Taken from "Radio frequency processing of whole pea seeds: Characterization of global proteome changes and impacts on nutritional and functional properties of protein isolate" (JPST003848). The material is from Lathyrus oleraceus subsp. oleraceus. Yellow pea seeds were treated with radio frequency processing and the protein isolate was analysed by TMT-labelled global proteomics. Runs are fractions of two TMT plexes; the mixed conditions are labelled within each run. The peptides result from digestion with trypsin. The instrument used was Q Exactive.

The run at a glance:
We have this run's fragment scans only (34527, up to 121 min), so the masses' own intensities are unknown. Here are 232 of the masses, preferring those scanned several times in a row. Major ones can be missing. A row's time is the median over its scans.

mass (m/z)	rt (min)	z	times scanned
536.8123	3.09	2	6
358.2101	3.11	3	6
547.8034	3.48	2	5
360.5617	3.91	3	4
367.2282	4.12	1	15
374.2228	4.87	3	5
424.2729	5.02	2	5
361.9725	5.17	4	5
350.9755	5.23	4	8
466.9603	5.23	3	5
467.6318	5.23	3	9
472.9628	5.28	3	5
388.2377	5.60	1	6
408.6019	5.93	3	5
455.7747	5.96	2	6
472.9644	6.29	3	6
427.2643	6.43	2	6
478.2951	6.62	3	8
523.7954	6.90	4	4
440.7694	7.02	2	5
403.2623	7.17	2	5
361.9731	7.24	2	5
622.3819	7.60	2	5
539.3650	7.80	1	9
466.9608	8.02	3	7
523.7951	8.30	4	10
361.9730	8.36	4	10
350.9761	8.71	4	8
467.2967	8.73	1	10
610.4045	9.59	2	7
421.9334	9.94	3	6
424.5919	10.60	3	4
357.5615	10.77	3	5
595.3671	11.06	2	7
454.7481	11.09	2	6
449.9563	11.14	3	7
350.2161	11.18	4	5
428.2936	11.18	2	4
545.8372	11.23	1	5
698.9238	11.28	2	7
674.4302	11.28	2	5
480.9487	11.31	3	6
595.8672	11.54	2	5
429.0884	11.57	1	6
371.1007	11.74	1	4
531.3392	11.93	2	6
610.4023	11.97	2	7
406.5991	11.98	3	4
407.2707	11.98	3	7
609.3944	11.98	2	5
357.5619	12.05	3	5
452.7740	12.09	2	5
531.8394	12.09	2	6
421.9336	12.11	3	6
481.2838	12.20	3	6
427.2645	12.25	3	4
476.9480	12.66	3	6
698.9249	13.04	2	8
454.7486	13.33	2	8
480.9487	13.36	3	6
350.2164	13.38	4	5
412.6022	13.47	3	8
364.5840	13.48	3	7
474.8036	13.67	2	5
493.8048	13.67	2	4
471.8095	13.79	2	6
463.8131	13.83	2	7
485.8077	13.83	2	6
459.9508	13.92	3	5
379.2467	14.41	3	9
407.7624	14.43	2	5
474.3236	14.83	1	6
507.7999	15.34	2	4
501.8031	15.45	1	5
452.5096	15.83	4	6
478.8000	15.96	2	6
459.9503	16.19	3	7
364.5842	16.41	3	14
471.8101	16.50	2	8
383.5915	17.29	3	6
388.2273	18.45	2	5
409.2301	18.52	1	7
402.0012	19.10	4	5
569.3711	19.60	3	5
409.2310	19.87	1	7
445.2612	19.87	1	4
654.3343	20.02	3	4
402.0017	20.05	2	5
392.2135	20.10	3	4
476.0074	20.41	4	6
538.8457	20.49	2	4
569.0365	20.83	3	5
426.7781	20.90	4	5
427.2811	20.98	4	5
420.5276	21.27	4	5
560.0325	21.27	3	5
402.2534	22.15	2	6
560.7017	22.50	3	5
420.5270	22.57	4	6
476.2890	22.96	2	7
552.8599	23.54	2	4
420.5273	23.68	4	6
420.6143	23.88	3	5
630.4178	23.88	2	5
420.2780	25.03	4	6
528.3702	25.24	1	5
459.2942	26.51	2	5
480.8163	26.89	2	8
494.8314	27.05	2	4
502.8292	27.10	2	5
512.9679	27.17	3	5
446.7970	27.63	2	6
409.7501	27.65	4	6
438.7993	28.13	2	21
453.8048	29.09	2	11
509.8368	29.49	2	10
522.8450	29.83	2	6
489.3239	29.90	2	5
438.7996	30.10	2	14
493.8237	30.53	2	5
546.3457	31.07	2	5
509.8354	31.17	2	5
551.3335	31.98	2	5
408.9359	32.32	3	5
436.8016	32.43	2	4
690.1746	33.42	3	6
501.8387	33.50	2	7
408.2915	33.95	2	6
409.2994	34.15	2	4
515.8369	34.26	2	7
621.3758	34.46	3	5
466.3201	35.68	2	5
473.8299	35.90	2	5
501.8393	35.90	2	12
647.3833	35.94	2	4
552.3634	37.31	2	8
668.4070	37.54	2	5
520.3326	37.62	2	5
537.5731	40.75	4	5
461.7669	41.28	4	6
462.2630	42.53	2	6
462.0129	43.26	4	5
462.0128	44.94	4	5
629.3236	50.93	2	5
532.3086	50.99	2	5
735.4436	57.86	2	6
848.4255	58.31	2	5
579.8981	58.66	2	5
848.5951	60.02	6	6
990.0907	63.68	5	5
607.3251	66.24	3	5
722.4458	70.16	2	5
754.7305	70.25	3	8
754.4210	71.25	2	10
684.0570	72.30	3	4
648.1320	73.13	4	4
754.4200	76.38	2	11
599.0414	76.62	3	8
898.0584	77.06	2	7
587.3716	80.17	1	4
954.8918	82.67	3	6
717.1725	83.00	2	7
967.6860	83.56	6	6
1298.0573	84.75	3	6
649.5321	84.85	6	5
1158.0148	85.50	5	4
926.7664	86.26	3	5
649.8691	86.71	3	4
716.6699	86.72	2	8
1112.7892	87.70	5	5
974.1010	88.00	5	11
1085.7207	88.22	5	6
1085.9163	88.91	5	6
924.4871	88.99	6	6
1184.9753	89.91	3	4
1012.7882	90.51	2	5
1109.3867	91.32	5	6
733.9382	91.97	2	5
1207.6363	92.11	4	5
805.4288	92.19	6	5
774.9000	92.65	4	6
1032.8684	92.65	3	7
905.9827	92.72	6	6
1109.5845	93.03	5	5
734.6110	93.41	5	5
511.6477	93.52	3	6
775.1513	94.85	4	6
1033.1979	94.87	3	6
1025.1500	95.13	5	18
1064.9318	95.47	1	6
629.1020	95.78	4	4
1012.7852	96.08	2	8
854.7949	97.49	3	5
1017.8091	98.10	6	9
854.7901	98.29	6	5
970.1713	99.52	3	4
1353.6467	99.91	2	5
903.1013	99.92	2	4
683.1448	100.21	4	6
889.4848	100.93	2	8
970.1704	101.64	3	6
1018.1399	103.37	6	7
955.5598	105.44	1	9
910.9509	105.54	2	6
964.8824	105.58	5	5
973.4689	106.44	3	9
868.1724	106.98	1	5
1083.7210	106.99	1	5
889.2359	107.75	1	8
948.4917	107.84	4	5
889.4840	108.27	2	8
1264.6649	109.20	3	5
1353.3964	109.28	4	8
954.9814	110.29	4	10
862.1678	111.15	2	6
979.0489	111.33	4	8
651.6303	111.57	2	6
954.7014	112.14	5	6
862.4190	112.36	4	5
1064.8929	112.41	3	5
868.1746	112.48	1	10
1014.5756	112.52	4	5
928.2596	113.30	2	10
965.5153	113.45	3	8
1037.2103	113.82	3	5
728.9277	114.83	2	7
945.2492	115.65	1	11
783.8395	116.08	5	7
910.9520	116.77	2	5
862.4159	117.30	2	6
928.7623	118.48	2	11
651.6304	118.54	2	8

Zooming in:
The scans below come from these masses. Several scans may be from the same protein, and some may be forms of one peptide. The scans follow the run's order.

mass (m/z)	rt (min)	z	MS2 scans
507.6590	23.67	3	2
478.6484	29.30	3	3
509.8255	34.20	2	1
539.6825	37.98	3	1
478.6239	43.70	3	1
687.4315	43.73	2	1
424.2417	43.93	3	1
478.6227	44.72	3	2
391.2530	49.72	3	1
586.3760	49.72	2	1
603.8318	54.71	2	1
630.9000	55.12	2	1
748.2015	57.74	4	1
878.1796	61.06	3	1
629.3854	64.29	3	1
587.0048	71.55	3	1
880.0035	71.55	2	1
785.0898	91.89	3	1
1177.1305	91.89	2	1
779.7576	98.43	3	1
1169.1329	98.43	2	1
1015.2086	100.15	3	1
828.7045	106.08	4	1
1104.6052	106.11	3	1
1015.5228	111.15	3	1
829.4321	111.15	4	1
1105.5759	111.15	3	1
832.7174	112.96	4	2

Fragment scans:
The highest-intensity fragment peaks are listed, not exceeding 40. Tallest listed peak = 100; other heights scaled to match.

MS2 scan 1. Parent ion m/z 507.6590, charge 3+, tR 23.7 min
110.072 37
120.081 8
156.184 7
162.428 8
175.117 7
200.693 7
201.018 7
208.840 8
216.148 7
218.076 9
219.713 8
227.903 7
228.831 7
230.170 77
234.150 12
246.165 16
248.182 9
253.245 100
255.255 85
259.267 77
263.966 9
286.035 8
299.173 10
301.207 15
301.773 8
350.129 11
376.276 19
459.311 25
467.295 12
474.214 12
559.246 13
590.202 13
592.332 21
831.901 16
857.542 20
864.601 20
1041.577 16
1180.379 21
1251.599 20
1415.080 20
First choice: unidentified

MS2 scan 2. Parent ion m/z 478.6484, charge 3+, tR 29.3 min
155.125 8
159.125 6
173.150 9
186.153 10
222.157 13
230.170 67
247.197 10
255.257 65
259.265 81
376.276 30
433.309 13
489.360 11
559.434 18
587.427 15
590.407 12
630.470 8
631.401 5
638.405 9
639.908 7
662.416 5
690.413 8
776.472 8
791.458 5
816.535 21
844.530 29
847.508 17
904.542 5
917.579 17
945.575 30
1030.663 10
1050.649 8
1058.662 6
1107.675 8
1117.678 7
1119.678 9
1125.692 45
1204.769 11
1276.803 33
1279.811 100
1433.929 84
First choice: [TMT6plex]-K[TMT6plex]AGETIK[TMT6plex]
Certainty: almost certain
Fragment assignments:
155.125 8 n/a
159.125 6 n/a
173.150 9 n/a
186.153 10 n/a
222.157 13 n/a
230.170 67 whole tag
247.197 10 n/a
255.257 65 n/a
259.265 81 n/a
376.276 30 y1
433.309 13 n/a
489.360 11 y2
559.434 18 a1
587.427 15 b1
590.407 12 y3
630.470 8 a2
631.401 5 n/a
638.405 9 n/a
639.908 7 n/a
662.416 5 n/a
690.413 8 n/a
776.472 8 y5
791.458 5 n/a
816.535 21 a4
844.530 29 b4
847.508 17 y6
904.542 5 n/a
917.579 17 a5
945.575 30 b5
1030.663 10 a6
1050.649 8 n/a
1058.662 6 b6
1107.675 8 n/a
1117.678 7 n/a
1119.678 9 n/a
1125.692 45 n/a
1204.769 11 n/a
1276.803 33 n/a
1279.811 100 n/a
1433.929 84 prec

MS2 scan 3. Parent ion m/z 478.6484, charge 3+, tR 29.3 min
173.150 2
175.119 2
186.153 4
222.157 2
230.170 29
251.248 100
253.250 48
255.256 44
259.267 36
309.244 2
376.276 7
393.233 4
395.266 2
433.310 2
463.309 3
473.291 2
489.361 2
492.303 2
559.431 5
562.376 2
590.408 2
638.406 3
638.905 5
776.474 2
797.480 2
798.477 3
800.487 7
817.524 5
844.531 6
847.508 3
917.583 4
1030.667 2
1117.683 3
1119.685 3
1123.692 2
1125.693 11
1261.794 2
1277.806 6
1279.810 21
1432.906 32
Same precursor as scan 2 and at about the same time. The peaks in common include scan 2's b4, y1, y2, y3, y5 and y6.
First choice: [TMT6plex]-K[TMT6plex]AGETIK[TMT6plex]
Certainty: highly likely
Fragment assignments:
173.150 2 n/a
175.119 2 n/a
186.153 4 n/a
222.157 2 n/a
230.170 29 whole tag
251.248 100 n/a
253.250 48 n/a
255.256 44 n/a
259.267 36 n/a
309.244 2 n/a
376.276 7 y1
393.233 4 n/a
395.266 2 n/a
433.310 2 n/a
463.309 3 n/a
473.291 2 b5 2+
489.361 2 y2
492.303 2 n/a
559.431 5 a1
562.376 2 n/a
590.408 2 y3
638.406 3 n/a
638.905 5 n/a
776.474 2 y5
797.480 2 n/a
798.477 3 n/a
800.487 7 n/a
817.524 5 n/a
844.531 6 b4
847.508 3 y6
917.583 4 n/a
1030.667 2 n/a
1117.683 3 n/a
1119.685 3 n/a
1123.692 2 n/a
1125.693 11 n/a
1261.794 2 n/a
1277.806 6 n/a
1279.810 21 n/a
1432.906 32 n/a

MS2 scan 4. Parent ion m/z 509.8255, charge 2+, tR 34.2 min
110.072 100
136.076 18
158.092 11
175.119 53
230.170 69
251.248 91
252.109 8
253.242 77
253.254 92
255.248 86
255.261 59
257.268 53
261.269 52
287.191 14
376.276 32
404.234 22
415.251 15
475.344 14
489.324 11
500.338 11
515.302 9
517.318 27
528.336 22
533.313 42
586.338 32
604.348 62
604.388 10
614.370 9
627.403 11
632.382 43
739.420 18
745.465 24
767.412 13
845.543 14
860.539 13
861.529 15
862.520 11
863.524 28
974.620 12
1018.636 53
First choice: [TMT6plex]-TTTVLVR
Certainty: highly likely
Fragment assignments:
110.072 100 n/a
136.076 18 n/a
158.092 11 y1-NH3
175.119 53 y1
230.170 69 whole tag
251.248 91 n/a
252.109 8 n/a
253.242 77 n/a
253.254 92 n/a
255.248 86 n/a
255.261 59 n/a
257.268 53 n/a
261.269 52 n/a
287.191 14 n/a
376.276 32 n/a
404.234 22 n/a
415.251 15 n/a
475.344 14 n/a
489.324 11 n/a
500.338 11 n/a
515.302 9 b3-H2O
517.318 27 n/a
528.336 22 n/a
533.313 42 b3
586.338 32 n/a
604.348 62 n/a
604.388 10 a4
614.370 9 b4-H2O
627.403 11 n/a
632.382 43 b4
739.420 18 n/a
745.465 24 b5
767.412 13 n/a
845.543 14 n/a
860.539 13 n/a
861.529 15 n/a
862.520 11 n/a
863.524 28 n/a
974.620 12 n/a
1018.636 53 n/a

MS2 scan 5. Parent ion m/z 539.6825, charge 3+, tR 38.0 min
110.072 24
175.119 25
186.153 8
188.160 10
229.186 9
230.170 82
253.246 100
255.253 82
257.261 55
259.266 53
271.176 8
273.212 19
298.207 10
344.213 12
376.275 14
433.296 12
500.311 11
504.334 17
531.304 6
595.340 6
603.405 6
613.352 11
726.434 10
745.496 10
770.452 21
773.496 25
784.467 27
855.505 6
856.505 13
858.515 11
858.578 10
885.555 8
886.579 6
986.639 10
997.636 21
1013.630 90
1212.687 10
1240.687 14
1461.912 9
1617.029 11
First choice: [TMT6plex]-K[TMT6plex]GELQVAGK[TMT6plex]
Certainty: highly likely
Fragment assignments:
110.072 24 n/a
175.119 25 n/a
186.153 8 n/a
188.160 10 n/a
229.186 9 n/a
230.170 82 whole tag
253.246 100 n/a
255.253 82 n/a
257.261 55 n/a
259.266 53 n/a
271.176 8 n/a
273.212 19 n/a
298.207 10 n/a
344.213 12 n/a
376.275 14 y1
433.296 12 y2
500.311 11 n/a
504.334 17 y3
531.304 6 n/a
595.340 6 n/a
603.405 6 y4
613.352 11 n/a
726.434 10 n/a
745.496 10 a3
770.452 21 n/a
773.496 25 b3
784.467 27 n/a
855.505 6 n/a
856.505 13 n/a
858.515 11 n/a
858.578 10 a4
885.555 8 n/a
886.579 6 b4
986.639 10 n/a
997.636 21 n/a
1013.630 90 n/a
1212.687 10 n/a
1240.687 14 n/a
1461.912 9 n/a
1617.029 11 prec

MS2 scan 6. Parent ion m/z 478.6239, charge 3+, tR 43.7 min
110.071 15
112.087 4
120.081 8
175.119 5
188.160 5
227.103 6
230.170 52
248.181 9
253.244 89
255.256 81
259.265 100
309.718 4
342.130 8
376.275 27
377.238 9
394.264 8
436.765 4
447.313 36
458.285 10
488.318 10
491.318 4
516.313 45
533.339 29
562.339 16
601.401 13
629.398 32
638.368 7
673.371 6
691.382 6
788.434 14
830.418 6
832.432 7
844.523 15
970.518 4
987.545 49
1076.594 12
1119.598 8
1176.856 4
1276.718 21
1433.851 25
First choice: [TMT6plex]-FRLPEN[Deamidated]AK[TMT6plex]
Certainty: almost certain
Fragment assignments:
110.071 15 n/a
112.087 4 immonium R-NH3
120.081 8 immonium F
175.119 5 n/a
188.160 5 n/a
227.103 6 n/a
230.170 52 whole tag
248.181 9 n/a
253.244 89 n/a
255.256 81 n/a
259.265 100 n/a
309.718 4 n/a
342.130 8 PEN[Deamidated] internal
376.275 27 y1
377.238 9 b1
394.264 8 n/a
436.765 4 b5 2+
447.313 36 y2
458.285 10 n/a
488.318 10 n/a
491.318 4 n/a
516.313 45 b2-NH3
533.339 29 b2
562.339 16 y3
601.401 13 n/a
629.398 32 b3-NH3
638.368 7 n/a
673.371 6 y4-H2O
691.382 6 y4
788.434 14 y5
830.418 6 n/a
832.432 7 n/a
844.523 15 n/a
970.518 4 b6-NH3
987.545 49 b6
1076.594 12 n/a
1119.598 8 n/a
1176.856 4 n/a
1276.718 21 n/a
1433.851 25 prec

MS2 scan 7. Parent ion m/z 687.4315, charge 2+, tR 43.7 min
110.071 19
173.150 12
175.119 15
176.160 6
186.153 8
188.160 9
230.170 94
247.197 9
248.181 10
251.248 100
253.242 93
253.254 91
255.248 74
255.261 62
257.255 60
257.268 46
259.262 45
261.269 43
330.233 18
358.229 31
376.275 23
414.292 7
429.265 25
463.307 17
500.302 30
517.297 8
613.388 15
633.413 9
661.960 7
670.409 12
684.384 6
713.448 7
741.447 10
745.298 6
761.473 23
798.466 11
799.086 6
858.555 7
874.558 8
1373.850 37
First choice: [TMT6plex]-QAALGAGLSK[TMT6plex]
Certainty: almost certain
Fragment assignments:
110.071 19 n/a
173.150 12 n/a
175.119 15 n/a
176.160 6 n/a
186.153 8 n/a
188.160 9 n/a
230.170 94 whole tag
247.197 9 n/a
248.181 10 n/a
251.248 100 n/a
253.242 93 n/a
253.254 91 n/a
255.248 74 n/a
255.261 62 n/a
257.255 60 n/a
257.268 46 n/a
259.262 45 n/a
261.269 43 n/a
330.233 18 a1
358.229 31 b1
376.275 23 y1
414.292 7 n/a
429.265 25 b2
463.307 17 y2
500.302 30 b3
517.297 8 n/a
613.388 15 b4
633.413 9 y4
661.960 7 n/a
670.409 12 b5
684.384 6 n/a
713.448 7 a6
741.447 10 b6
745.298 6 n/a
761.473 23 y6
798.466 11 b7
799.086 6 n/a
858.555 7 n/a
874.558 8 y7
1373.850 37 prec

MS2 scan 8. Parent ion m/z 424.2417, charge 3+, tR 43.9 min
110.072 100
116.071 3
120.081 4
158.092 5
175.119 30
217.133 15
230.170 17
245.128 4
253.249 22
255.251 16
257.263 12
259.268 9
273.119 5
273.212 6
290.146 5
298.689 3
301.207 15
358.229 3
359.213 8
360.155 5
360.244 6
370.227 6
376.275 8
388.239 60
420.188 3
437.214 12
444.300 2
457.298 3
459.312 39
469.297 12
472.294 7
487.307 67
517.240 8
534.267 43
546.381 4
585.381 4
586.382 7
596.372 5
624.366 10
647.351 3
First choice: [TMT6plex]-ASVHLPFDR
Certainty: almost certain
Fragment assignments:
110.072 100 immonium H
116.071 3 n/a
120.081 4 immonium F
158.092 5 y1-NH3
175.119 30 y1
217.133 15 PF-CO internal
230.170 17 whole tag
245.128 4 PF internal
253.249 22 n/a
255.251 16 n/a
257.263 12 n/a
259.268 9 n/a
273.119 5 y2-NH3
273.212 6 a1
290.146 5 y2
298.689 3 n/a
301.207 15 b1
358.229 3 n/a
359.213 8 n/a
360.155 5 PFD internal
360.244 6 a2
370.227 6 b2-H2O
376.275 8 n/a
388.239 60 b2
420.188 3 y3-NH3
437.214 12 y3
444.300 2 n/a
457.298 3 n/a
459.312 39 a3
469.297 12 b3-H2O
472.294 7 n/a
487.307 67 b3
517.240 8 y4-NH3
534.267 43 y4
546.381 4 n/a
585.381 4 n/a
586.382 7 n/a
596.372 5 a4
624.366 10 b4
647.351 3 y5

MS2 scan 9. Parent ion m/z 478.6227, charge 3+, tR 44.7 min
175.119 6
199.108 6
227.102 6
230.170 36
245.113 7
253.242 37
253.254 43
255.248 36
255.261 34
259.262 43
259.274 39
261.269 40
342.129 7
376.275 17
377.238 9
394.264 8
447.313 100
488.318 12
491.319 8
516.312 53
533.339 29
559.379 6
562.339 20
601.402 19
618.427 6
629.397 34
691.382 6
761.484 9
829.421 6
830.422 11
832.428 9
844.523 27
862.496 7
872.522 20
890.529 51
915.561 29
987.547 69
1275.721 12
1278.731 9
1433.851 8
The same precursor as scan 6. Shared peaks include scan 6's b1, b2, b6, y1, y2, y3 and y4.
First choice: [TMT6plex]-FRLPEN[Deamidated]AK[TMT6plex]
Certainty: almost certain
Fragment assignments:
175.119 6 n/a
199.108 6 n/a
227.102 6 n/a
230.170 36 whole tag
245.113 7 n/a
253.242 37 n/a
253.254 43 n/a
255.248 36 n/a
255.261 34 n/a
259.262 43 n/a
259.274 39 n/a
261.269 40 n/a
342.129 7 PEN[Deamidated] internal
376.275 17 y1
377.238 9 b1
394.264 8 n/a
447.313 100 y2
488.318 12 n/a
491.319 8 n/a
516.312 53 b2-NH3
533.339 29 b2
559.379 6 n/a
562.339 20 y3
601.402 19 n/a
618.427 6 a3
629.397 34 b3-NH3
691.382 6 y4
761.484 9 n/a
829.421 6 n/a
830.422 11 n/a
832.428 9 n/a
844.523 27 a5
862.496 7 n/a
872.522 20 b5
890.529 51 n/a
915.561 29 n/a
987.547 69 b6
1275.721 12 n/a
1278.731 9 n/a
1433.851 8 prec

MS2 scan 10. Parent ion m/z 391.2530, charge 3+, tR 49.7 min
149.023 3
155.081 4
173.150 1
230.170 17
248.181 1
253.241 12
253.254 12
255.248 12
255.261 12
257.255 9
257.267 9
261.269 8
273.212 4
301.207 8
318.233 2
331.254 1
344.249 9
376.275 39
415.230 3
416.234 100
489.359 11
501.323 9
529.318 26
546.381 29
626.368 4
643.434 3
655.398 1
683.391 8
First choice: [TMT6plex]-ADLPGLK[TMT6plex]
Certainty: about even
Could also be: [TMT6plex]-ADIPGLK[TMT6plex], about even
Mass alone cannot separate the I and L versions.
Fragment assignments for the leading candidate:
149.023 3 n/a
155.081 4 PG internal
173.150 1 n/a
230.170 17 whole tag
248.181 1 n/a
253.241 12 n/a
253.254 12 n/a
255.248 12 n/a
255.261 12 n/a
257.255 9 n/a
257.267 9 n/a
261.269 8 n/a
273.212 4 a1
301.207 8 b1
318.233 2 n/a
331.254 1 n/a
344.249 9 n/a
376.275 39 y1
415.230 3 n/a
416.234 100 b2
489.359 11 y2
501.323 9 a3
529.318 26 b3
546.381 29 y3
626.368 4 b4
643.434 3 y4
655.398 1 a5
683.391 8 b5

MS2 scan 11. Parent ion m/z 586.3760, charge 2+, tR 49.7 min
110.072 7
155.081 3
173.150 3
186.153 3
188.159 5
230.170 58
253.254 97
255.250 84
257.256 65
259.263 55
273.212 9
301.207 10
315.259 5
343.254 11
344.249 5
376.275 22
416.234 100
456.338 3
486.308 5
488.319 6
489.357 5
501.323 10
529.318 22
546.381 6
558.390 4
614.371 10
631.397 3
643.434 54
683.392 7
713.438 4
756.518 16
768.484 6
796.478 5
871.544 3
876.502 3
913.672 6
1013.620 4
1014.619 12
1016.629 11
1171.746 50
First choice: [TMT6plex]-ADLPGLK[TMT6plex]
Certainty: about even
Could also be: [TMT6plex]-ADIPGLK[TMT6plex], about even
Mass alone cannot separate the I and L versions.
Fragment assignments for the leading candidate:
110.072 7 n/a
155.081 3 n/a
173.150 3 n/a
186.153 3 n/a
188.159 5 n/a
230.170 58 whole tag
253.254 97 n/a
255.250 84 n/a
257.256 65 n/a
259.263 55 n/a
273.212 9 a1
301.207 10 b1
315.259 5 n/a
343.254 11 n/a
344.249 5 n/a
376.275 22 y1
416.234 100 b2
456.338 3 n/a
486.308 5 n/a
488.319 6 n/a
489.357 5 y2
501.323 10 a3
529.318 22 b3
546.381 6 y3
558.390 4 n/a
614.371 10 n/a
631.397 3 n/a
643.434 54 y4
683.392 7 b5
713.438 4 n/a
756.518 16 y5
768.484 6 a6
796.478 5 b6
871.544 3 y6
876.502 3 n/a
913.672 6 n/a
1013.620 4 n/a
1014.619 12 n/a
1016.629 11 n/a
1171.746 50 prec

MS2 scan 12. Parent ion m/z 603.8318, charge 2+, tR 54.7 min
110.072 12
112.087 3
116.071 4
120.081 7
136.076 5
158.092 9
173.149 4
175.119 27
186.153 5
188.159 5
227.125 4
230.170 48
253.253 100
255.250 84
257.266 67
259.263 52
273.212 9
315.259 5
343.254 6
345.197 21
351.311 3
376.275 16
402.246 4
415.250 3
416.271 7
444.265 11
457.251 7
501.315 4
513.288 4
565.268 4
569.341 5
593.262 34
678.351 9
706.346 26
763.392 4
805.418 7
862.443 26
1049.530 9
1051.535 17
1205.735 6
First choice: [+229.1629]-DVC[+45.9877]IVGVAR
Certainty: highly likely
Fragment assignments:
110.072 12 n/a
112.087 3 immonium R-NH3
116.071 4 n/a
120.081 7 n/a
136.076 5 n/a
158.092 9 y1-NH3
173.149 4 n/a
175.119 27 y1
186.153 5 n/a
188.159 5 n/a
227.125 4 n/a
230.170 48 whole tag
253.253 100 n/a
255.250 84 n/a
257.266 67 n/a
259.263 52 n/a
273.212 9 n/a
315.259 5 n/a
343.254 6 n/a
345.197 21 b1
351.311 3 n/a
376.275 16 n/a
402.246 4 y4
415.250 3 n/a
416.271 7 a2
444.265 11 b2
457.251 7 n/a
501.315 4 y5
513.288 4 n/a
565.268 4 a3
569.341 5 n/a
593.262 34 b3
678.351 9 a4
706.346 26 b4
763.392 4 y7
805.418 7 b5
862.443 26 b6
1049.530 9 n/a
1051.535 17 n/a
1205.735 6 n/a

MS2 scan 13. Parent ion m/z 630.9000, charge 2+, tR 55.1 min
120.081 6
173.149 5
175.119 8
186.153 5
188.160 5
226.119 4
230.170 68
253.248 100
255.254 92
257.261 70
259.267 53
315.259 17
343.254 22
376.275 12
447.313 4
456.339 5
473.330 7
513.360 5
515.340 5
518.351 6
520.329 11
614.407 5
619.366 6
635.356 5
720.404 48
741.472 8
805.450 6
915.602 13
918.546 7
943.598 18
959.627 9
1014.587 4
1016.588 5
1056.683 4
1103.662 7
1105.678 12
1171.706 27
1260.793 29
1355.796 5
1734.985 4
First choice: [TMT6plex]-LLGLDSGK[TMT6plex]
Certainty: highly likely
Fragment assignments:
120.081 6 n/a
173.149 5 n/a
175.119 8 n/a
186.153 5 n/a
188.160 5 n/a
226.119 4 n/a
230.170 68 whole tag
253.248 100 n/a
255.254 92 n/a
257.261 70 n/a
259.267 53 n/a
315.259 17 a1
343.254 22 b1
376.275 12 y1
447.313 4 n/a
456.339 5 b2
473.330 7 n/a
513.360 5 b3
515.340 5 n/a
518.351 6 n/a
520.329 11 y3
614.407 5 n/a
619.366 6 n/a
635.356 5 y4
720.404 48 n/a
741.472 8 b5
805.450 6 n/a
915.602 13 n/a
918.546 7 y7
943.598 18 n/a
959.627 9 n/a
1014.587 4 n/a
1016.588 5 n/a
1056.683 4 n/a
1103.662 7 n/a
1105.678 12 n/a
1171.706 27 n/a
1260.793 29 prec
1355.796 5 n/a
1734.985 4 n/a

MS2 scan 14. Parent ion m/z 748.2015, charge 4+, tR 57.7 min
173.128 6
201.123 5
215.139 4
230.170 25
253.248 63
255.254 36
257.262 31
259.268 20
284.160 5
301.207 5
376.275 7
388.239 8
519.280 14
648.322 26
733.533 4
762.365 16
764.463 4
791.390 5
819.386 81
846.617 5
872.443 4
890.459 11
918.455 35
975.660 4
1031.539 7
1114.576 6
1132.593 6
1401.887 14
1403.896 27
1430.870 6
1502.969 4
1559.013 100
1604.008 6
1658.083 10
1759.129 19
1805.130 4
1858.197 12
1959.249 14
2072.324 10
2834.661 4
First choice: [TMT6plex]-ASMENGVLTVTVPK[TMT6plex]EEIK[TMT6plex]K[TMT6plex]
Certainty: almost certain
Fragment assignments:
173.128 6 TV-CO internal
201.123 5 TV internal
215.139 4 LT internal
230.170 25 whole tag
253.248 63 n/a
255.254 36 n/a
257.262 31 n/a
259.268 20 n/a
284.160 5 n/a
301.207 5 b1
376.275 7 y1
388.239 8 b2
519.280 14 b3
648.322 26 b4
733.533 4 y2
762.365 16 b5
764.463 4 n/a
791.390 5 a6
819.386 81 b6
846.617 5 y3
872.443 4 n/a
890.459 11 a7
918.455 35 b7
975.660 4 y4
1031.539 7 b8
1114.576 6 b9-H2O
1132.593 6 b9
1401.887 14 n/a
1403.896 27 n/a
1430.870 6 n/a
1502.969 4 n/a
1559.013 100 y7
1604.008 6 n/a
1658.083 10 y8
1759.129 19 y9
1805.130 4 n/a
1858.197 12 y10
1959.249 14 y11
2072.324 10 y12
2834.661 4 n/a

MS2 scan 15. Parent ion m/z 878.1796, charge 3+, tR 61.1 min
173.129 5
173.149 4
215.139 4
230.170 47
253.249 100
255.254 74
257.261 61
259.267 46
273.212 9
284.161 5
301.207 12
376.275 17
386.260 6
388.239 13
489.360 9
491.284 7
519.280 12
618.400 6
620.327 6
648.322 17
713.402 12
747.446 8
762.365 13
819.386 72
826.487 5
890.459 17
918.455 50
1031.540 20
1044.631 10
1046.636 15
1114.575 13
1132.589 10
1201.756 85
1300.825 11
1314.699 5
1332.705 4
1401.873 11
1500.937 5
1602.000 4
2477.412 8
Compared with scan 14, this peptide measures about 357.26 Da lighter. Recurring here: that scan's b3, b4, b5, b6, b7, b8, b9 and y1. Shifted by that mass: that scan's y3 to 489.360 (y2 here), y4 to 618.400 (y3 here), y7 to 1201.756 (y6 here), y8 to 1300.825 (y7 here), y9 to 1401.873 (y8 here).
First choice: [TMT6plex]-ASMENGVLTVTVPK[TMT6plex]EEIK[TMT6plex]
Certainty: almost certain
Fragment assignments:
173.129 5 n/a
173.149 4 n/a
215.139 4 LT internal
230.170 47 whole tag
253.249 100 n/a
255.254 74 n/a
257.261 61 n/a
259.267 46 n/a
273.212 9 a1
284.161 5 n/a
301.207 12 b1
376.275 17 y1
386.260 6 n/a
388.239 13 b2
489.360 9 y2
491.284 7 a3
519.280 12 b3
618.400 6 y3
620.327 6 a4
648.322 17 b4
713.402 12 PK[TMT6plex]EE internal
747.446 8 y4
762.365 13 b5
819.386 72 b6
826.487 5 PK[TMT6plex]EEI internal
890.459 17 a7
918.455 50 b7
1031.540 20 b8
1044.631 10 n/a
1046.636 15 n/a
1114.575 13 b9-H2O
1132.589 10 b9
1201.756 85 y6
1300.825 11 y7
1314.699 5 b11-H2O
1332.705 4 b11
1401.873 11 y8
1500.937 5 y9
1602.000 4 y10
2477.412 8 n/a

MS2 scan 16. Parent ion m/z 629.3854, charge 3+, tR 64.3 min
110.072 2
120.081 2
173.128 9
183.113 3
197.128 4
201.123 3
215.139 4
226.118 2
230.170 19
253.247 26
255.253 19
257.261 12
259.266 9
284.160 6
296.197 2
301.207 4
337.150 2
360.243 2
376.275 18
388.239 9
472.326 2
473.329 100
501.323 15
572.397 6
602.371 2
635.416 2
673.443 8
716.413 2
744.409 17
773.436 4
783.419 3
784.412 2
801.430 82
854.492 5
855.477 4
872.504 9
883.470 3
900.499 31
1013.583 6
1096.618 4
First choice: [TMT6plex]-ASIENGVLTVTVPK[TMT6plex]
Certainty: almost certain
Fragment assignments:
110.072 2 n/a
120.081 2 n/a
173.128 9 SI-CO internal
183.113 3 SI-H2O internal
197.128 4 VP internal
201.123 3 SI internal
215.139 4 LT internal
226.118 2 n/a
230.170 19 whole tag
253.247 26 n/a
255.253 19 n/a
257.261 12 n/a
259.266 9 n/a
284.160 6 n/a
296.197 2 n/a
301.207 4 b1
337.150 2 n/a
360.243 2 a2
376.275 18 y1
388.239 9 b2
472.326 2 n/a
473.329 100 y2
501.323 15 b3
572.397 6 y3
602.371 2 n/a
635.416 2 n/a
673.443 8 y4
716.413 2 a5
744.409 17 b5
773.436 4 a6
783.419 3 b6-H2O
784.412 2 n/a
801.430 82 b6
854.492 5 n/a
855.477 4 n/a
872.504 9 a7
883.470 3 b7-NH3
900.499 31 b7
1013.583 6 b8
1096.618 4 b9-H2O

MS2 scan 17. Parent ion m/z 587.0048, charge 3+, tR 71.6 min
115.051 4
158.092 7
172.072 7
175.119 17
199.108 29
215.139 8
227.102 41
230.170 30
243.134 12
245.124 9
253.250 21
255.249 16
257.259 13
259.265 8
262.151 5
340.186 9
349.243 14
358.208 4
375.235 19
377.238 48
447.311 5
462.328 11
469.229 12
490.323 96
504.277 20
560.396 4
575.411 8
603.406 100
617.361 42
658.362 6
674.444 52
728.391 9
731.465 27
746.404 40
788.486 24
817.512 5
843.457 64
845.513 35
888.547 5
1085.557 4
First choice: [TMT6plex]-FLIAGGGAPEIELSR
Certainty: almost certain
Fragment assignments:
115.051 4 GG internal
158.092 7 y1-NH3
172.072 7 GGG internal
175.119 17 y1
199.108 29 PE-CO internal
215.139 8 EI-CO internal
227.102 41 PE internal
230.170 30 whole tag
243.134 12 EI internal
245.124 9 y2-NH3
253.250 21 n/a
255.249 16 n/a
257.259 13 n/a
259.265 8 n/a
262.151 5 y2
340.186 9 PEI internal
349.243 14 a1
358.208 4 y3-NH3
375.235 19 y3
377.238 48 b1
447.311 5 n/a
462.328 11 a2
469.229 12 PEIE internal
490.323 96 b2
504.277 20 y4
560.396 4 n/a
575.411 8 a3
603.406 100 b3
617.361 42 y5
658.362 6 n/a
674.444 52 b4
728.391 9 y6-H2O
731.465 27 b5
746.404 40 y6
788.486 24 b6
817.512 5 a7
843.457 64 y7
845.513 35 b7
888.547 5 n/a
1085.557 4 y11

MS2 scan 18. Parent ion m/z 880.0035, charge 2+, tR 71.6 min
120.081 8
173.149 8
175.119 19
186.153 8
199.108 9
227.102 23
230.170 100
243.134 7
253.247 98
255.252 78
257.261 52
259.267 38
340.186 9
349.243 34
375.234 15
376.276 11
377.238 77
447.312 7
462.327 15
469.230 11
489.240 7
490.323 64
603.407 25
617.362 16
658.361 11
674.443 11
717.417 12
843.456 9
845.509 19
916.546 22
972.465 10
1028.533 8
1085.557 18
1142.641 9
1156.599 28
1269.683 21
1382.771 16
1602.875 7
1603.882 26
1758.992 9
The same neutral mass as scan 17, at another charge and at about the same time. The peaks in common include that scan's b3, b4, b7, y1, y3, y5, y7 and y11.
First choice: [TMT6plex]-FLIAGGGAPEIELSR
Certainty: almost certain
Fragment assignments:
120.081 8 immonium F
173.149 8 n/a
175.119 19 y1
186.153 8 n/a
199.108 9 PE-CO internal
227.102 23 PE internal
230.170 100 whole tag
243.134 7 EI internal
253.247 98 n/a
255.252 78 n/a
257.261 52 n/a
259.267 38 n/a
340.186 9 PEI internal
349.243 34 a1
375.234 15 y3
376.276 11 n/a
377.238 77 b1
447.312 7 n/a
462.327 15 a2
469.230 11 PEIE internal
489.240 7 n/a
490.323 64 b2
603.407 25 b3
617.362 16 y5
658.361 11 n/a
674.443 11 b4
717.417 12 n/a
843.456 9 y7
845.509 19 b7
916.546 22 b8
972.465 10 n/a
1028.533 8 y10
1085.557 18 y11
1142.641 9 b10
1156.599 28 y12
1269.683 21 y13
1382.771 16 y14
1602.875 7 n/a
1603.882 26 n/a
1758.992 9 prec

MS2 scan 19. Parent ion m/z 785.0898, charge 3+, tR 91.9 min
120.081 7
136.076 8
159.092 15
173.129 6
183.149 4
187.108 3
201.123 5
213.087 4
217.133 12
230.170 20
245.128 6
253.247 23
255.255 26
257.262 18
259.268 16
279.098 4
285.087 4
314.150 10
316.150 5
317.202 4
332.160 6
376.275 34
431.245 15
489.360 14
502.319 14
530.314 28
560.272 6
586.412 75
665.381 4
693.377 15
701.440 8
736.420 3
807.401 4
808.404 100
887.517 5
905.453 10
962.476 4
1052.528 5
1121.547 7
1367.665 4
First choice: [TMT6plex]-SNVYDPFSLDVWDPLK[TMT6plex]
Certainty: almost certain
Fragment assignments:
120.081 7 immonium F
136.076 8 immonium Y
159.092 15 immonium W
173.129 6 SL-CO internal
183.149 4 n/a
187.108 3 n/a
201.123 5 SL internal
213.087 4 DP internal
217.133 12 PF-CO internal
230.170 20 whole tag
245.128 6 PF internal
253.247 23 n/a
255.255 26 n/a
257.262 18 n/a
259.268 16 n/a
279.098 4 YD internal
285.087 4 n/a
314.150 10 PFS-H2O internal
316.150 5 SLD internal
317.202 4 b1
332.160 6 PFS internal
376.275 34 y1
431.245 15 b2
489.360 14 y2
502.319 14 a3
530.314 28 b3
560.272 6 PFSLD internal
586.412 75 y3
665.381 4 a4
693.377 15 b4
701.440 8 y4
736.420 3 n/a
807.401 4 n/a
808.404 100 b5
887.517 5 y5
905.453 10 b6
962.476 4 n/a
1052.528 5 b7
1121.547 7 b8-H2O
1367.665 4 b10

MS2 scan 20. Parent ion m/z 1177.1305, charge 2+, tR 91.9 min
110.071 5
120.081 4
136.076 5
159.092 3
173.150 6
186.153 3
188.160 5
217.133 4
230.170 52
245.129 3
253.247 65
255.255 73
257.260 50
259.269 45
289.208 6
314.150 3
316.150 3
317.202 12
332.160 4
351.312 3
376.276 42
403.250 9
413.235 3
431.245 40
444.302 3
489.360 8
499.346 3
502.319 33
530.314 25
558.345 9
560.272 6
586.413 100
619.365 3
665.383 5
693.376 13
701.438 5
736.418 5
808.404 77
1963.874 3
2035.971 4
The same neutral mass as scan 19, in a different charge state and at about the same time. Shared peaks include scan 19's b2, b3, b4, b5, y1, y2, y3 and y4.
First choice: [TMT6plex]-SNVYDPFSLDVWDPLK[TMT6plex]
Certainty: almost certain
Fragment assignments:
110.071 5 n/a
120.081 4 immonium F
136.076 5 immonium Y
159.092 3 immonium W
173.150 6 n/a
186.153 3 n/a
188.160 5 n/a
217.133 4 PF-CO internal
230.170 52 whole tag
245.129 3 PF internal
253.247 65 n/a
255.255 73 n/a
257.260 50 n/a
259.269 45 n/a
289.208 6 a1
314.150 3 PFS-H2O internal
316.150 3 SLD internal
317.202 12 b1
332.160 4 PFS internal
351.312 3 n/a
376.276 42 y1
403.250 9 a2
413.235 3 b2-H2O
431.245 40 b2
444.302 3 n/a
489.360 8 y2
499.346 3 n/a
502.319 33 a3
530.314 25 b3
558.345 9 n/a
560.272 6 PFSLD internal
586.413 100 y3
619.365 3 n/a
665.383 5 a4
693.376 13 b4
701.438 5 y4
736.418 5 n/a
808.404 77 b5
1963.874 3 n/a
2035.971 4 n/a

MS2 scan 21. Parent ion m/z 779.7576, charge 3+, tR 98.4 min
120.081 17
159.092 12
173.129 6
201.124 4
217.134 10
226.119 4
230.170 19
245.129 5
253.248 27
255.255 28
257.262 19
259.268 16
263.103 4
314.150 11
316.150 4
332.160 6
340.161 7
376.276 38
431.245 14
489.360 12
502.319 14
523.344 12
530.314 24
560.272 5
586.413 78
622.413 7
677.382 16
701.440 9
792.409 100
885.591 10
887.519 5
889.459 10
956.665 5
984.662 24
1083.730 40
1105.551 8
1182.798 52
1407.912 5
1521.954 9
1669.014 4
First choice: [TMT6plex]-SNVFDPFSLDVWDPLK[TMT6plex]
Certainty: almost certain
Fragment assignments:
120.081 17 immonium F
159.092 12 immonium W
173.129 6 SL-CO internal
201.124 4 SL internal
217.134 10 PF-CO internal
226.119 4 n/a
230.170 19 whole tag
245.129 5 PF internal
253.248 27 n/a
255.255 28 n/a
257.262 19 n/a
259.268 16 n/a
263.103 4 FD internal
314.150 11 PFS-H2O internal
316.150 4 SLD internal
332.160 6 PFS internal
340.161 7 n/a
376.276 38 y1
431.245 14 b2
489.360 12 y2
502.319 14 a3
523.344 12 n/a
530.314 24 b3
560.272 5 PFSLD internal
586.413 78 y3
622.413 7 n/a
677.382 16 b4
701.440 9 y4
792.409 100 b5
885.591 10 n/a
887.519 5 y5
889.459 10 b6
956.665 5 n/a
984.662 24 n/a
1083.730 40 n/a
1105.551 8 b8-H2O
1182.798 52 n/a
1407.912 5 n/a
1521.954 9 n/a
1669.014 4 n/a
Looks chimeric with: [TMT6plex]-K[TMT6plex]GQLVVVPQNFVVAEQAGEEEGLEYVVFK[TMT6plex] [z=5] - y2 523.344, y3 622.413, b4 885.591, b5 984.662, b6 1083.730, b7 1182.798, b9 1407.912, b10 1521.954, b11 1669.014

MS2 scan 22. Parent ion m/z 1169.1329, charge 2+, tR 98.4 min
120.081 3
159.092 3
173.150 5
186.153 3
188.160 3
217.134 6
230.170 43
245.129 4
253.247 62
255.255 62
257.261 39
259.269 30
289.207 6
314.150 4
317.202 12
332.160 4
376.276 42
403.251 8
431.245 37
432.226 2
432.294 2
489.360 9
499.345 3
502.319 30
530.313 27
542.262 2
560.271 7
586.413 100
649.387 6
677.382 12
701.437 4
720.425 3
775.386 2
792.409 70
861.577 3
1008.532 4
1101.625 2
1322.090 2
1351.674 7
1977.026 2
Same neutral mass as scan 21, in a different charge state and at about the same time. Recurring here: scan 21's b2, b3, b4, b5, y1, y2, y3 and y4.
First choice: [TMT6plex]-SNVFDPFSLDVWDPLK[TMT6plex]
Certainty: almost certain
Fragment assignments:
120.081 3 immonium F
159.092 3 immonium W
173.150 5 n/a
186.153 3 n/a
188.160 3 n/a
217.134 6 PF-CO internal
230.170 43 whole tag
245.129 4 PF internal
253.247 62 n/a
255.255 62 n/a
257.261 39 n/a
259.269 30 n/a
289.207 6 a1
314.150 4 PFS-H2O internal
317.202 12 b1
332.160 4 PFS internal
376.276 42 y1
403.251 8 a2
431.245 37 b2
432.226 2 n/a
432.294 2 n/a
489.360 9 y2
499.345 3 n/a
502.319 30 a3
530.313 27 b3
542.262 2 n/a
560.271 7 PFSLD internal
586.413 100 y3
649.387 6 a4
677.382 12 b4
701.437 4 y4
720.425 3 n/a
775.386 2 b5-NH3
792.409 70 b5
861.577 3 n/a
1008.532 4 n/a
1101.625 2 n/a
1322.090 2 n/a
1351.674 7 b10
1977.026 2 n/a

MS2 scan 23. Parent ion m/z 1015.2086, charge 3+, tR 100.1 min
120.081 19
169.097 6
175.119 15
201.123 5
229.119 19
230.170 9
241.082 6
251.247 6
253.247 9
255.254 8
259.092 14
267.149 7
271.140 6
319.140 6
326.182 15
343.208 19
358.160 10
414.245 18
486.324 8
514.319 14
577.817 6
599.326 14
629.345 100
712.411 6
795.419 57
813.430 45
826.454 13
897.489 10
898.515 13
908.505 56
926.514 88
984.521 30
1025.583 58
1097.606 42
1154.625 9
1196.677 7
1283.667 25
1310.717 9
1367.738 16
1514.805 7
First choice: [TMT6plex]-ANVDPSLVEEVFFGNVLSANLGQAPAR
Certainty: almost certain
Fragment assignments:
120.081 19 immonium F
169.097 6 AP internal
175.119 15 y1
201.123 5 SL internal
229.119 19 VE internal
230.170 9 whole tag
241.082 6 EE-H2O internal
251.247 6 n/a
253.247 9 n/a
255.254 8 n/a
259.092 14 EE internal
267.149 7 n/a
271.140 6 GNV internal
319.140 6 FGN internal
326.182 15 y3-NH3
343.208 19 y3
358.160 10 VEE internal
414.245 18 y4
486.324 8 a3
514.319 14 b3
577.817 6 n/a
599.326 14 y6
629.345 100 b4
712.411 6 y7
795.419 57 b6-H2O
813.430 45 b6
826.454 13 y8
897.489 10 y9
898.515 13 a7
908.505 56 b7-H2O
926.514 88 b7
984.521 30 y10
1025.583 58 b8
1097.606 42 y11
1154.625 9 b9
1196.677 7 y12
1283.667 25 b10
1310.717 9 y13
1367.738 16 y14
1514.805 7 y15

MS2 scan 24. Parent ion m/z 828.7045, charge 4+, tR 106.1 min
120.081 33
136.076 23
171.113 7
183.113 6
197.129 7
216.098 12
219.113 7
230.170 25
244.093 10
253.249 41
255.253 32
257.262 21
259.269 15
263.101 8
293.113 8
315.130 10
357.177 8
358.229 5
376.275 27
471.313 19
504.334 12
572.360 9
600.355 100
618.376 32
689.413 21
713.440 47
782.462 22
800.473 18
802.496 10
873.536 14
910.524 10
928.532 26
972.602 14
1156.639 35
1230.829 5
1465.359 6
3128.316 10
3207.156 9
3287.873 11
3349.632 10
First choice: [TMT6plex]-AGLEISQIDFYEINEAFAVVALANQK[TMT6plex]
Certainty: almost certain
Fragment assignments:
120.081 33 immonium F
136.076 23 immonium Y
171.113 7 GL internal
183.113 6 n/a
197.129 7 n/a
216.098 12 SQ internal
219.113 7 AF internal
230.170 25 whole tag
244.093 10 NE internal
253.249 41 n/a
255.253 32 n/a
257.262 21 n/a
259.269 15 n/a
263.101 8 DF internal
293.113 8 YE internal
315.130 10 NEA internal
357.177 8 QID internal
358.229 5 b2
376.275 27 y1
471.313 19 b3
504.334 12 y2
572.360 9 a4
600.355 100 b4
618.376 32 y3
689.413 21 y4
713.440 47 b5
782.462 22 b6-H2O
800.473 18 b6
802.496 10 y5
873.536 14 y6
910.524 10 b7-H2O
928.532 26 b7
972.602 14 y7
1156.639 35 b9
1230.829 5 n/a
1465.359 6 n/a
3128.316 10 n/a
3207.156 9 n/a
3287.873 11 n/a
3349.632 10 n/a

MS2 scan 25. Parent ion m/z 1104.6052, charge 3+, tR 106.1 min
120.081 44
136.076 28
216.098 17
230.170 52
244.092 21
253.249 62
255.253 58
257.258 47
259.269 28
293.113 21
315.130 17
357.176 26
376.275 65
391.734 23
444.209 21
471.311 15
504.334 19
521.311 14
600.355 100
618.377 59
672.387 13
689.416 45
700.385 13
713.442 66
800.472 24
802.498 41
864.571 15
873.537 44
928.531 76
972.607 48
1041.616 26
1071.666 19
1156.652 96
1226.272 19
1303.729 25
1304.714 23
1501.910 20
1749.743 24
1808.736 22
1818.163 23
The same neutral mass as scan 24, at another charge and at about the same time. Shared peaks include that scan's b9, y1, y2, y3, y4, y5, y6 and y7.
First choice: [TMT6plex]-AGLEISQIDFYEINEAFAVVALANQK[TMT6plex]
Certainty: almost certain
Fragment assignments:
120.081 44 immonium F
136.076 28 immonium Y
216.098 17 SQ internal
230.170 52 whole tag
244.092 21 NE internal
253.249 62 n/a
255.253 58 n/a
257.258 47 n/a
259.269 28 n/a
293.113 21 YE internal
315.130 17 NEA internal
357.176 26 QID internal
376.275 65 y1
391.734 23 n/a
444.209 21 SQID internal
471.311 15 b3
504.334 19 y2
521.311 14 n/a
600.355 100 b4
618.377 59 y3
672.387 13 y4-NH3
689.416 45 y4
700.385 13 n/a
713.442 66 b5
800.472 24 b6
802.498 41 y5
864.571 15 n/a
873.537 44 y6
928.531 76 b7
972.607 48 y7
1041.616 26 b8
1071.666 19 y8
1156.652 96 b9
1226.272 19 n/a
1303.729 25 n/a
1304.714 23 n/a
1501.910 20 n/a
1749.743 24 n/a
1808.736 22 n/a
1818.163 23 n/a

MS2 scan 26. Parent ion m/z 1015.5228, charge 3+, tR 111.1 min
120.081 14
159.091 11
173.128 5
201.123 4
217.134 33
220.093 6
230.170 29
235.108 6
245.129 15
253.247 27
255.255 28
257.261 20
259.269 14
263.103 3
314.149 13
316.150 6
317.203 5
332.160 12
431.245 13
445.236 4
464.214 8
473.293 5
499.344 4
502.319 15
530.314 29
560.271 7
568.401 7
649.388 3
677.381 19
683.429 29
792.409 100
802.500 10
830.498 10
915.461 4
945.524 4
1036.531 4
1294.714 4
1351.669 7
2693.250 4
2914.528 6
Compared with scan 22, this peptide measures about 707.30 Da heavier. The peaks in common include scan 22's b1, b2, b3, b4, b5 and b10.
First choice: [TMT6plex]-SNVFDPFSLDVWDPLK[TMT6plex]DFPFSN
Certainty: highly likely
Fragment assignments:
120.081 14 immonium F
159.091 11 immonium W
173.128 5 SL-CO internal
201.123 4 SL internal
217.134 33 PF-CO internal
220.093 6 y2
230.170 29 whole tag
235.108 6 FS internal
245.129 15 PF internal
253.247 27 n/a
255.255 28 n/a
257.261 20 n/a
259.269 14 n/a
263.103 3 FD internal
314.149 13 PFS-H2O internal
316.150 6 SLD internal
317.203 5 b1
332.160 12 PFS internal
431.245 13 b2
445.236 4 n/a
464.214 8 y4
473.293 5 K[TMT6plex]D internal
499.344 4 n/a
502.319 15 a3
530.314 29 b3
560.271 7 PFSLD internal
568.401 7 PLK[TMT6plex] internal
649.388 3 a4
677.381 19 b4
683.429 29 DPLK[TMT6plex] internal
792.409 100 b5
802.500 10 n/a
830.498 10 PLK[TMT6plex]DF internal
915.461 4 n/a
945.524 4 n/a
1036.531 4 b7
1294.714 4 n/a
1351.669 7 b10
2693.250 4 n/a
2914.528 6 n/a

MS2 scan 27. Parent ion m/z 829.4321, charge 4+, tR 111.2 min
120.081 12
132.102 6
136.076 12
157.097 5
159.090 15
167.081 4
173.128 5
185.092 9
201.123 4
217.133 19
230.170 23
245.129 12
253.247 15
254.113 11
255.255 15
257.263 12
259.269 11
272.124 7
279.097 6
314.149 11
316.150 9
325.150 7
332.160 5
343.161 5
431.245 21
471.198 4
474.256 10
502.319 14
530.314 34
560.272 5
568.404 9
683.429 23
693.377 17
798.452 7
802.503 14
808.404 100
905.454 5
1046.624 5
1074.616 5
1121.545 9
Compared with scan 19, the neutral mass is about 961.45 Da heavier. The peaks in common include that scan's b2, b3, b4, b5 and b6.
First choice: [TMT6plex]-SNVYDPFSLDVWDPLK[TMT6plex]DFPFPSSAL
Certainty: highly likely
Fragment assignments:
120.081 12 immonium F
132.102 6 y1
136.076 12 immonium Y
157.097 5 PS-CO internal
159.090 15 immonium W
167.081 4 PS-H2O internal
173.128 5 SL-CO internal
185.092 9 PS internal
201.123 4 SL internal
217.133 19 PF-CO internal
230.170 23 whole tag
245.129 12 PF internal
253.247 15 n/a
254.113 11 PSS-H2O internal
255.255 15 n/a
257.263 12 n/a
259.269 11 n/a
272.124 7 PSS internal
279.097 6 YD internal
314.149 11 PFS-H2O internal
316.150 9 SLD internal
325.150 7 n/a
332.160 5 PFS internal
343.161 5 PSSA internal
431.245 21 b2
471.198 4 n/a
474.256 10 y5
502.319 14 a3
530.314 34 b3
560.272 5 PFSLD internal
568.404 9 PLK[TMT6plex] internal
683.429 23 DPLK[TMT6plex] internal
693.377 17 b4
798.452 7 n/a
802.503 14 n/a
808.404 100 b5
905.454 5 b6
1046.624 5 n/a
1074.616 5 n/a
1121.545 9 b8-H2O

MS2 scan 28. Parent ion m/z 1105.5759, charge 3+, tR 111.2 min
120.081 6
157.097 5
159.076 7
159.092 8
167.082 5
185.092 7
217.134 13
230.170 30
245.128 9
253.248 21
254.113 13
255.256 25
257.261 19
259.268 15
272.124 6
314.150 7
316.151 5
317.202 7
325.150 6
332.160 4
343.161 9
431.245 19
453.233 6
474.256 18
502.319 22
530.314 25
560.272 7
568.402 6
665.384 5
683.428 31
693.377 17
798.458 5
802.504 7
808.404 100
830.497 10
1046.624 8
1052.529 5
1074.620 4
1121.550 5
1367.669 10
The same neutral mass as scan 27, at another charge and at about the same time. The peaks in common include that scan's b2, b3, b4, b5 and y5.
First choice: [TMT6plex]-SNVYDPFSLDVWDPLK[TMT6plex]DFPFPSSAL
Certainty: highly likely
Fragment assignments:
120.081 6 immonium F
157.097 5 PS-CO internal
159.076 7 SA internal
159.092 8 immonium W
167.082 5 PS-H2O internal
185.092 7 PS internal
217.134 13 PF-CO internal
230.170 30 whole tag
245.128 9 PF internal
253.248 21 n/a
254.113 13 PSS-H2O internal
255.256 25 n/a
257.261 19 n/a
259.268 15 n/a
272.124 6 PSS internal
314.150 7 PFS-H2O internal
316.151 5 SLD internal
317.202 7 b1
325.150 6 n/a
332.160 4 PFS internal
343.161 9 PSSA internal
431.245 19 b2
453.233 6 n/a
474.256 18 y5
502.319 22 a3
530.314 25 b3
560.272 7 PFSLD internal
568.402 6 PLK[TMT6plex] internal
665.384 5 a4
683.428 31 DPLK[TMT6plex] internal
693.377 17 b4
798.458 5 n/a
802.504 7 n/a
808.404 100 b5
830.497 10 PLK[TMT6plex]DF internal
1046.624 8 n/a
1052.529 5 b7
1074.620 4 n/a
1121.550 5 b8-H2O
1367.669 10 b10

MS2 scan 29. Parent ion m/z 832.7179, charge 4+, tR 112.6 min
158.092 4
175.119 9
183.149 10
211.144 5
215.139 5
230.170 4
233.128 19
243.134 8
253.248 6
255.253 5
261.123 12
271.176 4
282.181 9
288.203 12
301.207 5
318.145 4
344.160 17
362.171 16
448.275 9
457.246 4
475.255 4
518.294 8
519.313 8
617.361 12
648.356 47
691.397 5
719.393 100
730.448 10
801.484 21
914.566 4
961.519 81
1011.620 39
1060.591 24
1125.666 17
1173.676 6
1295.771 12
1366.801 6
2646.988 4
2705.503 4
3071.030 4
First choice: [TMT6plex]-AFAEALEVIPYTLAENAGLNPIAIVTELR
Certainty: almost certain
Fragment assignments:
158.092 4 y1-NH3
175.119 9 y1
183.149 10 IP-CO internal
211.144 5 IP internal
215.139 5 TL internal
230.170 4 whole tag
233.128 19 PY-CO internal
243.134 8 LE internal
253.248 6 n/a
255.253 5 n/a
261.123 12 PY internal
271.176 4 y2-NH3
282.181 9 PIA internal
288.203 12 y2
301.207 5 b1
318.145 4 n/a
344.160 17 PYT-H2O internal
362.171 16 PYT internal
448.275 9 b2
457.246 4 n/a
475.255 4 IPYT internal
518.294 8 y4
519.313 8 b3
617.361 12 y5
648.356 47 b4
691.397 5 a5
719.393 100 b5
730.448 10 y6
801.484 21 y7
914.566 4 y8
961.519 81 b7
1011.620 39 y9
1060.591 24 b8
1125.666 17 y10
1173.676 6 b9
1295.771 12 y12
1366.801 6 y13
2646.988 4 n/a
2705.503 4 n/a
3071.030 4 n/a

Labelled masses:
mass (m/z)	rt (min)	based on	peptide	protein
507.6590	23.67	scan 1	not assigned	-
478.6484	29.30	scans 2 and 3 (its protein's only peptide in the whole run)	[TMT6plex]-K[TMT6plex]AGETIK[TMT6plex]	Uncharacterized protein (A0A9D4XUM7) (rests on one peptide)
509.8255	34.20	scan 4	[TMT6plex]-TTTVLVR	T-complex protein 1 subunit delta (A0A9D4VFP7)
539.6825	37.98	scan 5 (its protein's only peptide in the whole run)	[TMT6plex]-K[TMT6plex]GELQVAGK[TMT6plex]	C2H2-type domain-containing protein (A0A9D4YMH2) (rests on one peptide)
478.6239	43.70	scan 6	[TMT6plex]-FRLPEN[Deamidated]AK[TMT6plex]	SHSP domain-containing protein (A0A9D4VPL3)
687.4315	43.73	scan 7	[TMT6plex]-QAALGAGLSK[TMT6plex]	Aspartate transaminase aat1 (A0A9D4Y404)
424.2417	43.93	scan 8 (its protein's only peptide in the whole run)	[TMT6plex]-ASVHLPFDR	Translocon-associated protein subunit alpha (A0A9D4WGH5) (rests on one peptide)
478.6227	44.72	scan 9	[TMT6plex]-FRLPEN[Deamidated]AK[TMT6plex]	SHSP domain-containing protein (A0A9D4VPL3)
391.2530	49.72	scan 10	[TMT6plex]-ADLPGLK[TMT6plex] (I or L uncertain)	SHSP domain-containing protein (A0A9D4VPL3)
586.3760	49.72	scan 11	[TMT6plex]-ADLPGLK[TMT6plex] (I or L uncertain)	SHSP domain-containing protein (A0A9D4VPL3)
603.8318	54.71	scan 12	[+229.1629]-DVC[+45.9877]IVGVAR	Aspartate transaminase aat1 (A0A9D4Y404)
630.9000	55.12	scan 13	[TMT6plex]-LLGLDSGK[TMT6plex]	Aspartate transaminase aat1 (A0A9D4Y404)
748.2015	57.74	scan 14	[TMT6plex]-ASMENGVLTVTVPK[TMT6plex]EEIK[TMT6plex]K[TMT6plex]	SHSP domain-containing protein (A0A9D4VPL3)
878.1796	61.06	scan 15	[TMT6plex]-ASMENGVLTVTVPK[TMT6plex]EEIK[TMT6plex]	SHSP domain-containing protein (A0A9D4VPL3)
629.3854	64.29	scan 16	[TMT6plex]-ASIENGVLTVTVPK[TMT6plex]	a variant or close relative of SHSP domain-containing protein (A0A9D4VPL3)
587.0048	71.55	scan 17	[TMT6plex]-FLIAGGGAPEIELSR	T-complex protein 1 subunit delta (A0A9D4VFP7)
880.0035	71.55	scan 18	[TMT6plex]-FLIAGGGAPEIELSR	T-complex protein 1 subunit delta (A0A9D4VFP7)
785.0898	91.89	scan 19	[TMT6plex]-SNVYDPFSLDVWDPLK[TMT6plex]	a variant or close relative of SHSP domain-containing protein (A0A9D4VPL3)
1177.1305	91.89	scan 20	[TMT6plex]-SNVYDPFSLDVWDPLK[TMT6plex]	a variant or close relative of SHSP domain-containing protein (A0A9D4VPL3)
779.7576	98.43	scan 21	[TMT6plex]-SNVFDPFSLDVWDPLK[TMT6plex]	SHSP domain-containing protein (A0A9D4VPL3)
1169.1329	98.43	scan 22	[TMT6plex]-SNVFDPFSLDVWDPLK[TMT6plex]	SHSP domain-containing protein (A0A9D4VPL3)
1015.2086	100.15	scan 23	[TMT6plex]-ANVDPSLVEEVFFGNVLSANLGQAPAR	Aspartate transaminase aat1 (A0A9D4Y404)
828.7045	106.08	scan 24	[TMT6plex]-AGLEISQIDFYEINEAFAVVALANQK[TMT6plex]	Aspartate transaminase aat1 (A0A9D4Y404)
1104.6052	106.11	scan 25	[TMT6plex]-AGLEISQIDFYEINEAFAVVALANQK[TMT6plex]	Aspartate transaminase aat1 (A0A9D4Y404)
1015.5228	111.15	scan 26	[TMT6plex]-SNVFDPFSLDVWDPLK[TMT6plex]DFPFSN	SHSP domain-containing protein (A0A9D4VPL3)
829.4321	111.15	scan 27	[TMT6plex]-SNVYDPFSLDVWDPLK[TMT6plex]DFPFPSSAL	a variant or close relative of SHSP domain-containing protein (A0A9D4VPL3)
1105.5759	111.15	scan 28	[TMT6plex]-SNVYDPFSLDVWDPLK[TMT6plex]DFPFPSSAL	a variant or close relative of SHSP domain-containing protein (A0A9D4VPL3)
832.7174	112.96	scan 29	[TMT6plex]-AFAEALEVIPYTLAENAGLNPIAIVTELR	T-complex protein 1 subunit delta (A0A9D4VFP7)

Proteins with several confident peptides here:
- Scans 4, 17, 18 and 29: 3 peptides of T-complex protein 1 subunit delta (KIW84_070236, A0A9D4VFP7). These scans cover residues 376-382, 411-425 and 444-472 of its 530 residues.
- Scans 6, 9, 10, 11, 14, 15, 16, 19, 20, 21, 22, 26, 27 and 28: 9 peptides of SHSP domain-containing protein (KIW84_072971, A0A9D4VPL3) or of its close relatives.
- Scans 7, 12, 13, 23, 24 and 25: 5 peptides of Aspartate transaminase aat1 (KIW84_020062, A0A9D4Y404). These scans cover residues 15-23, 53-89 and 317-350 of its 406 residues.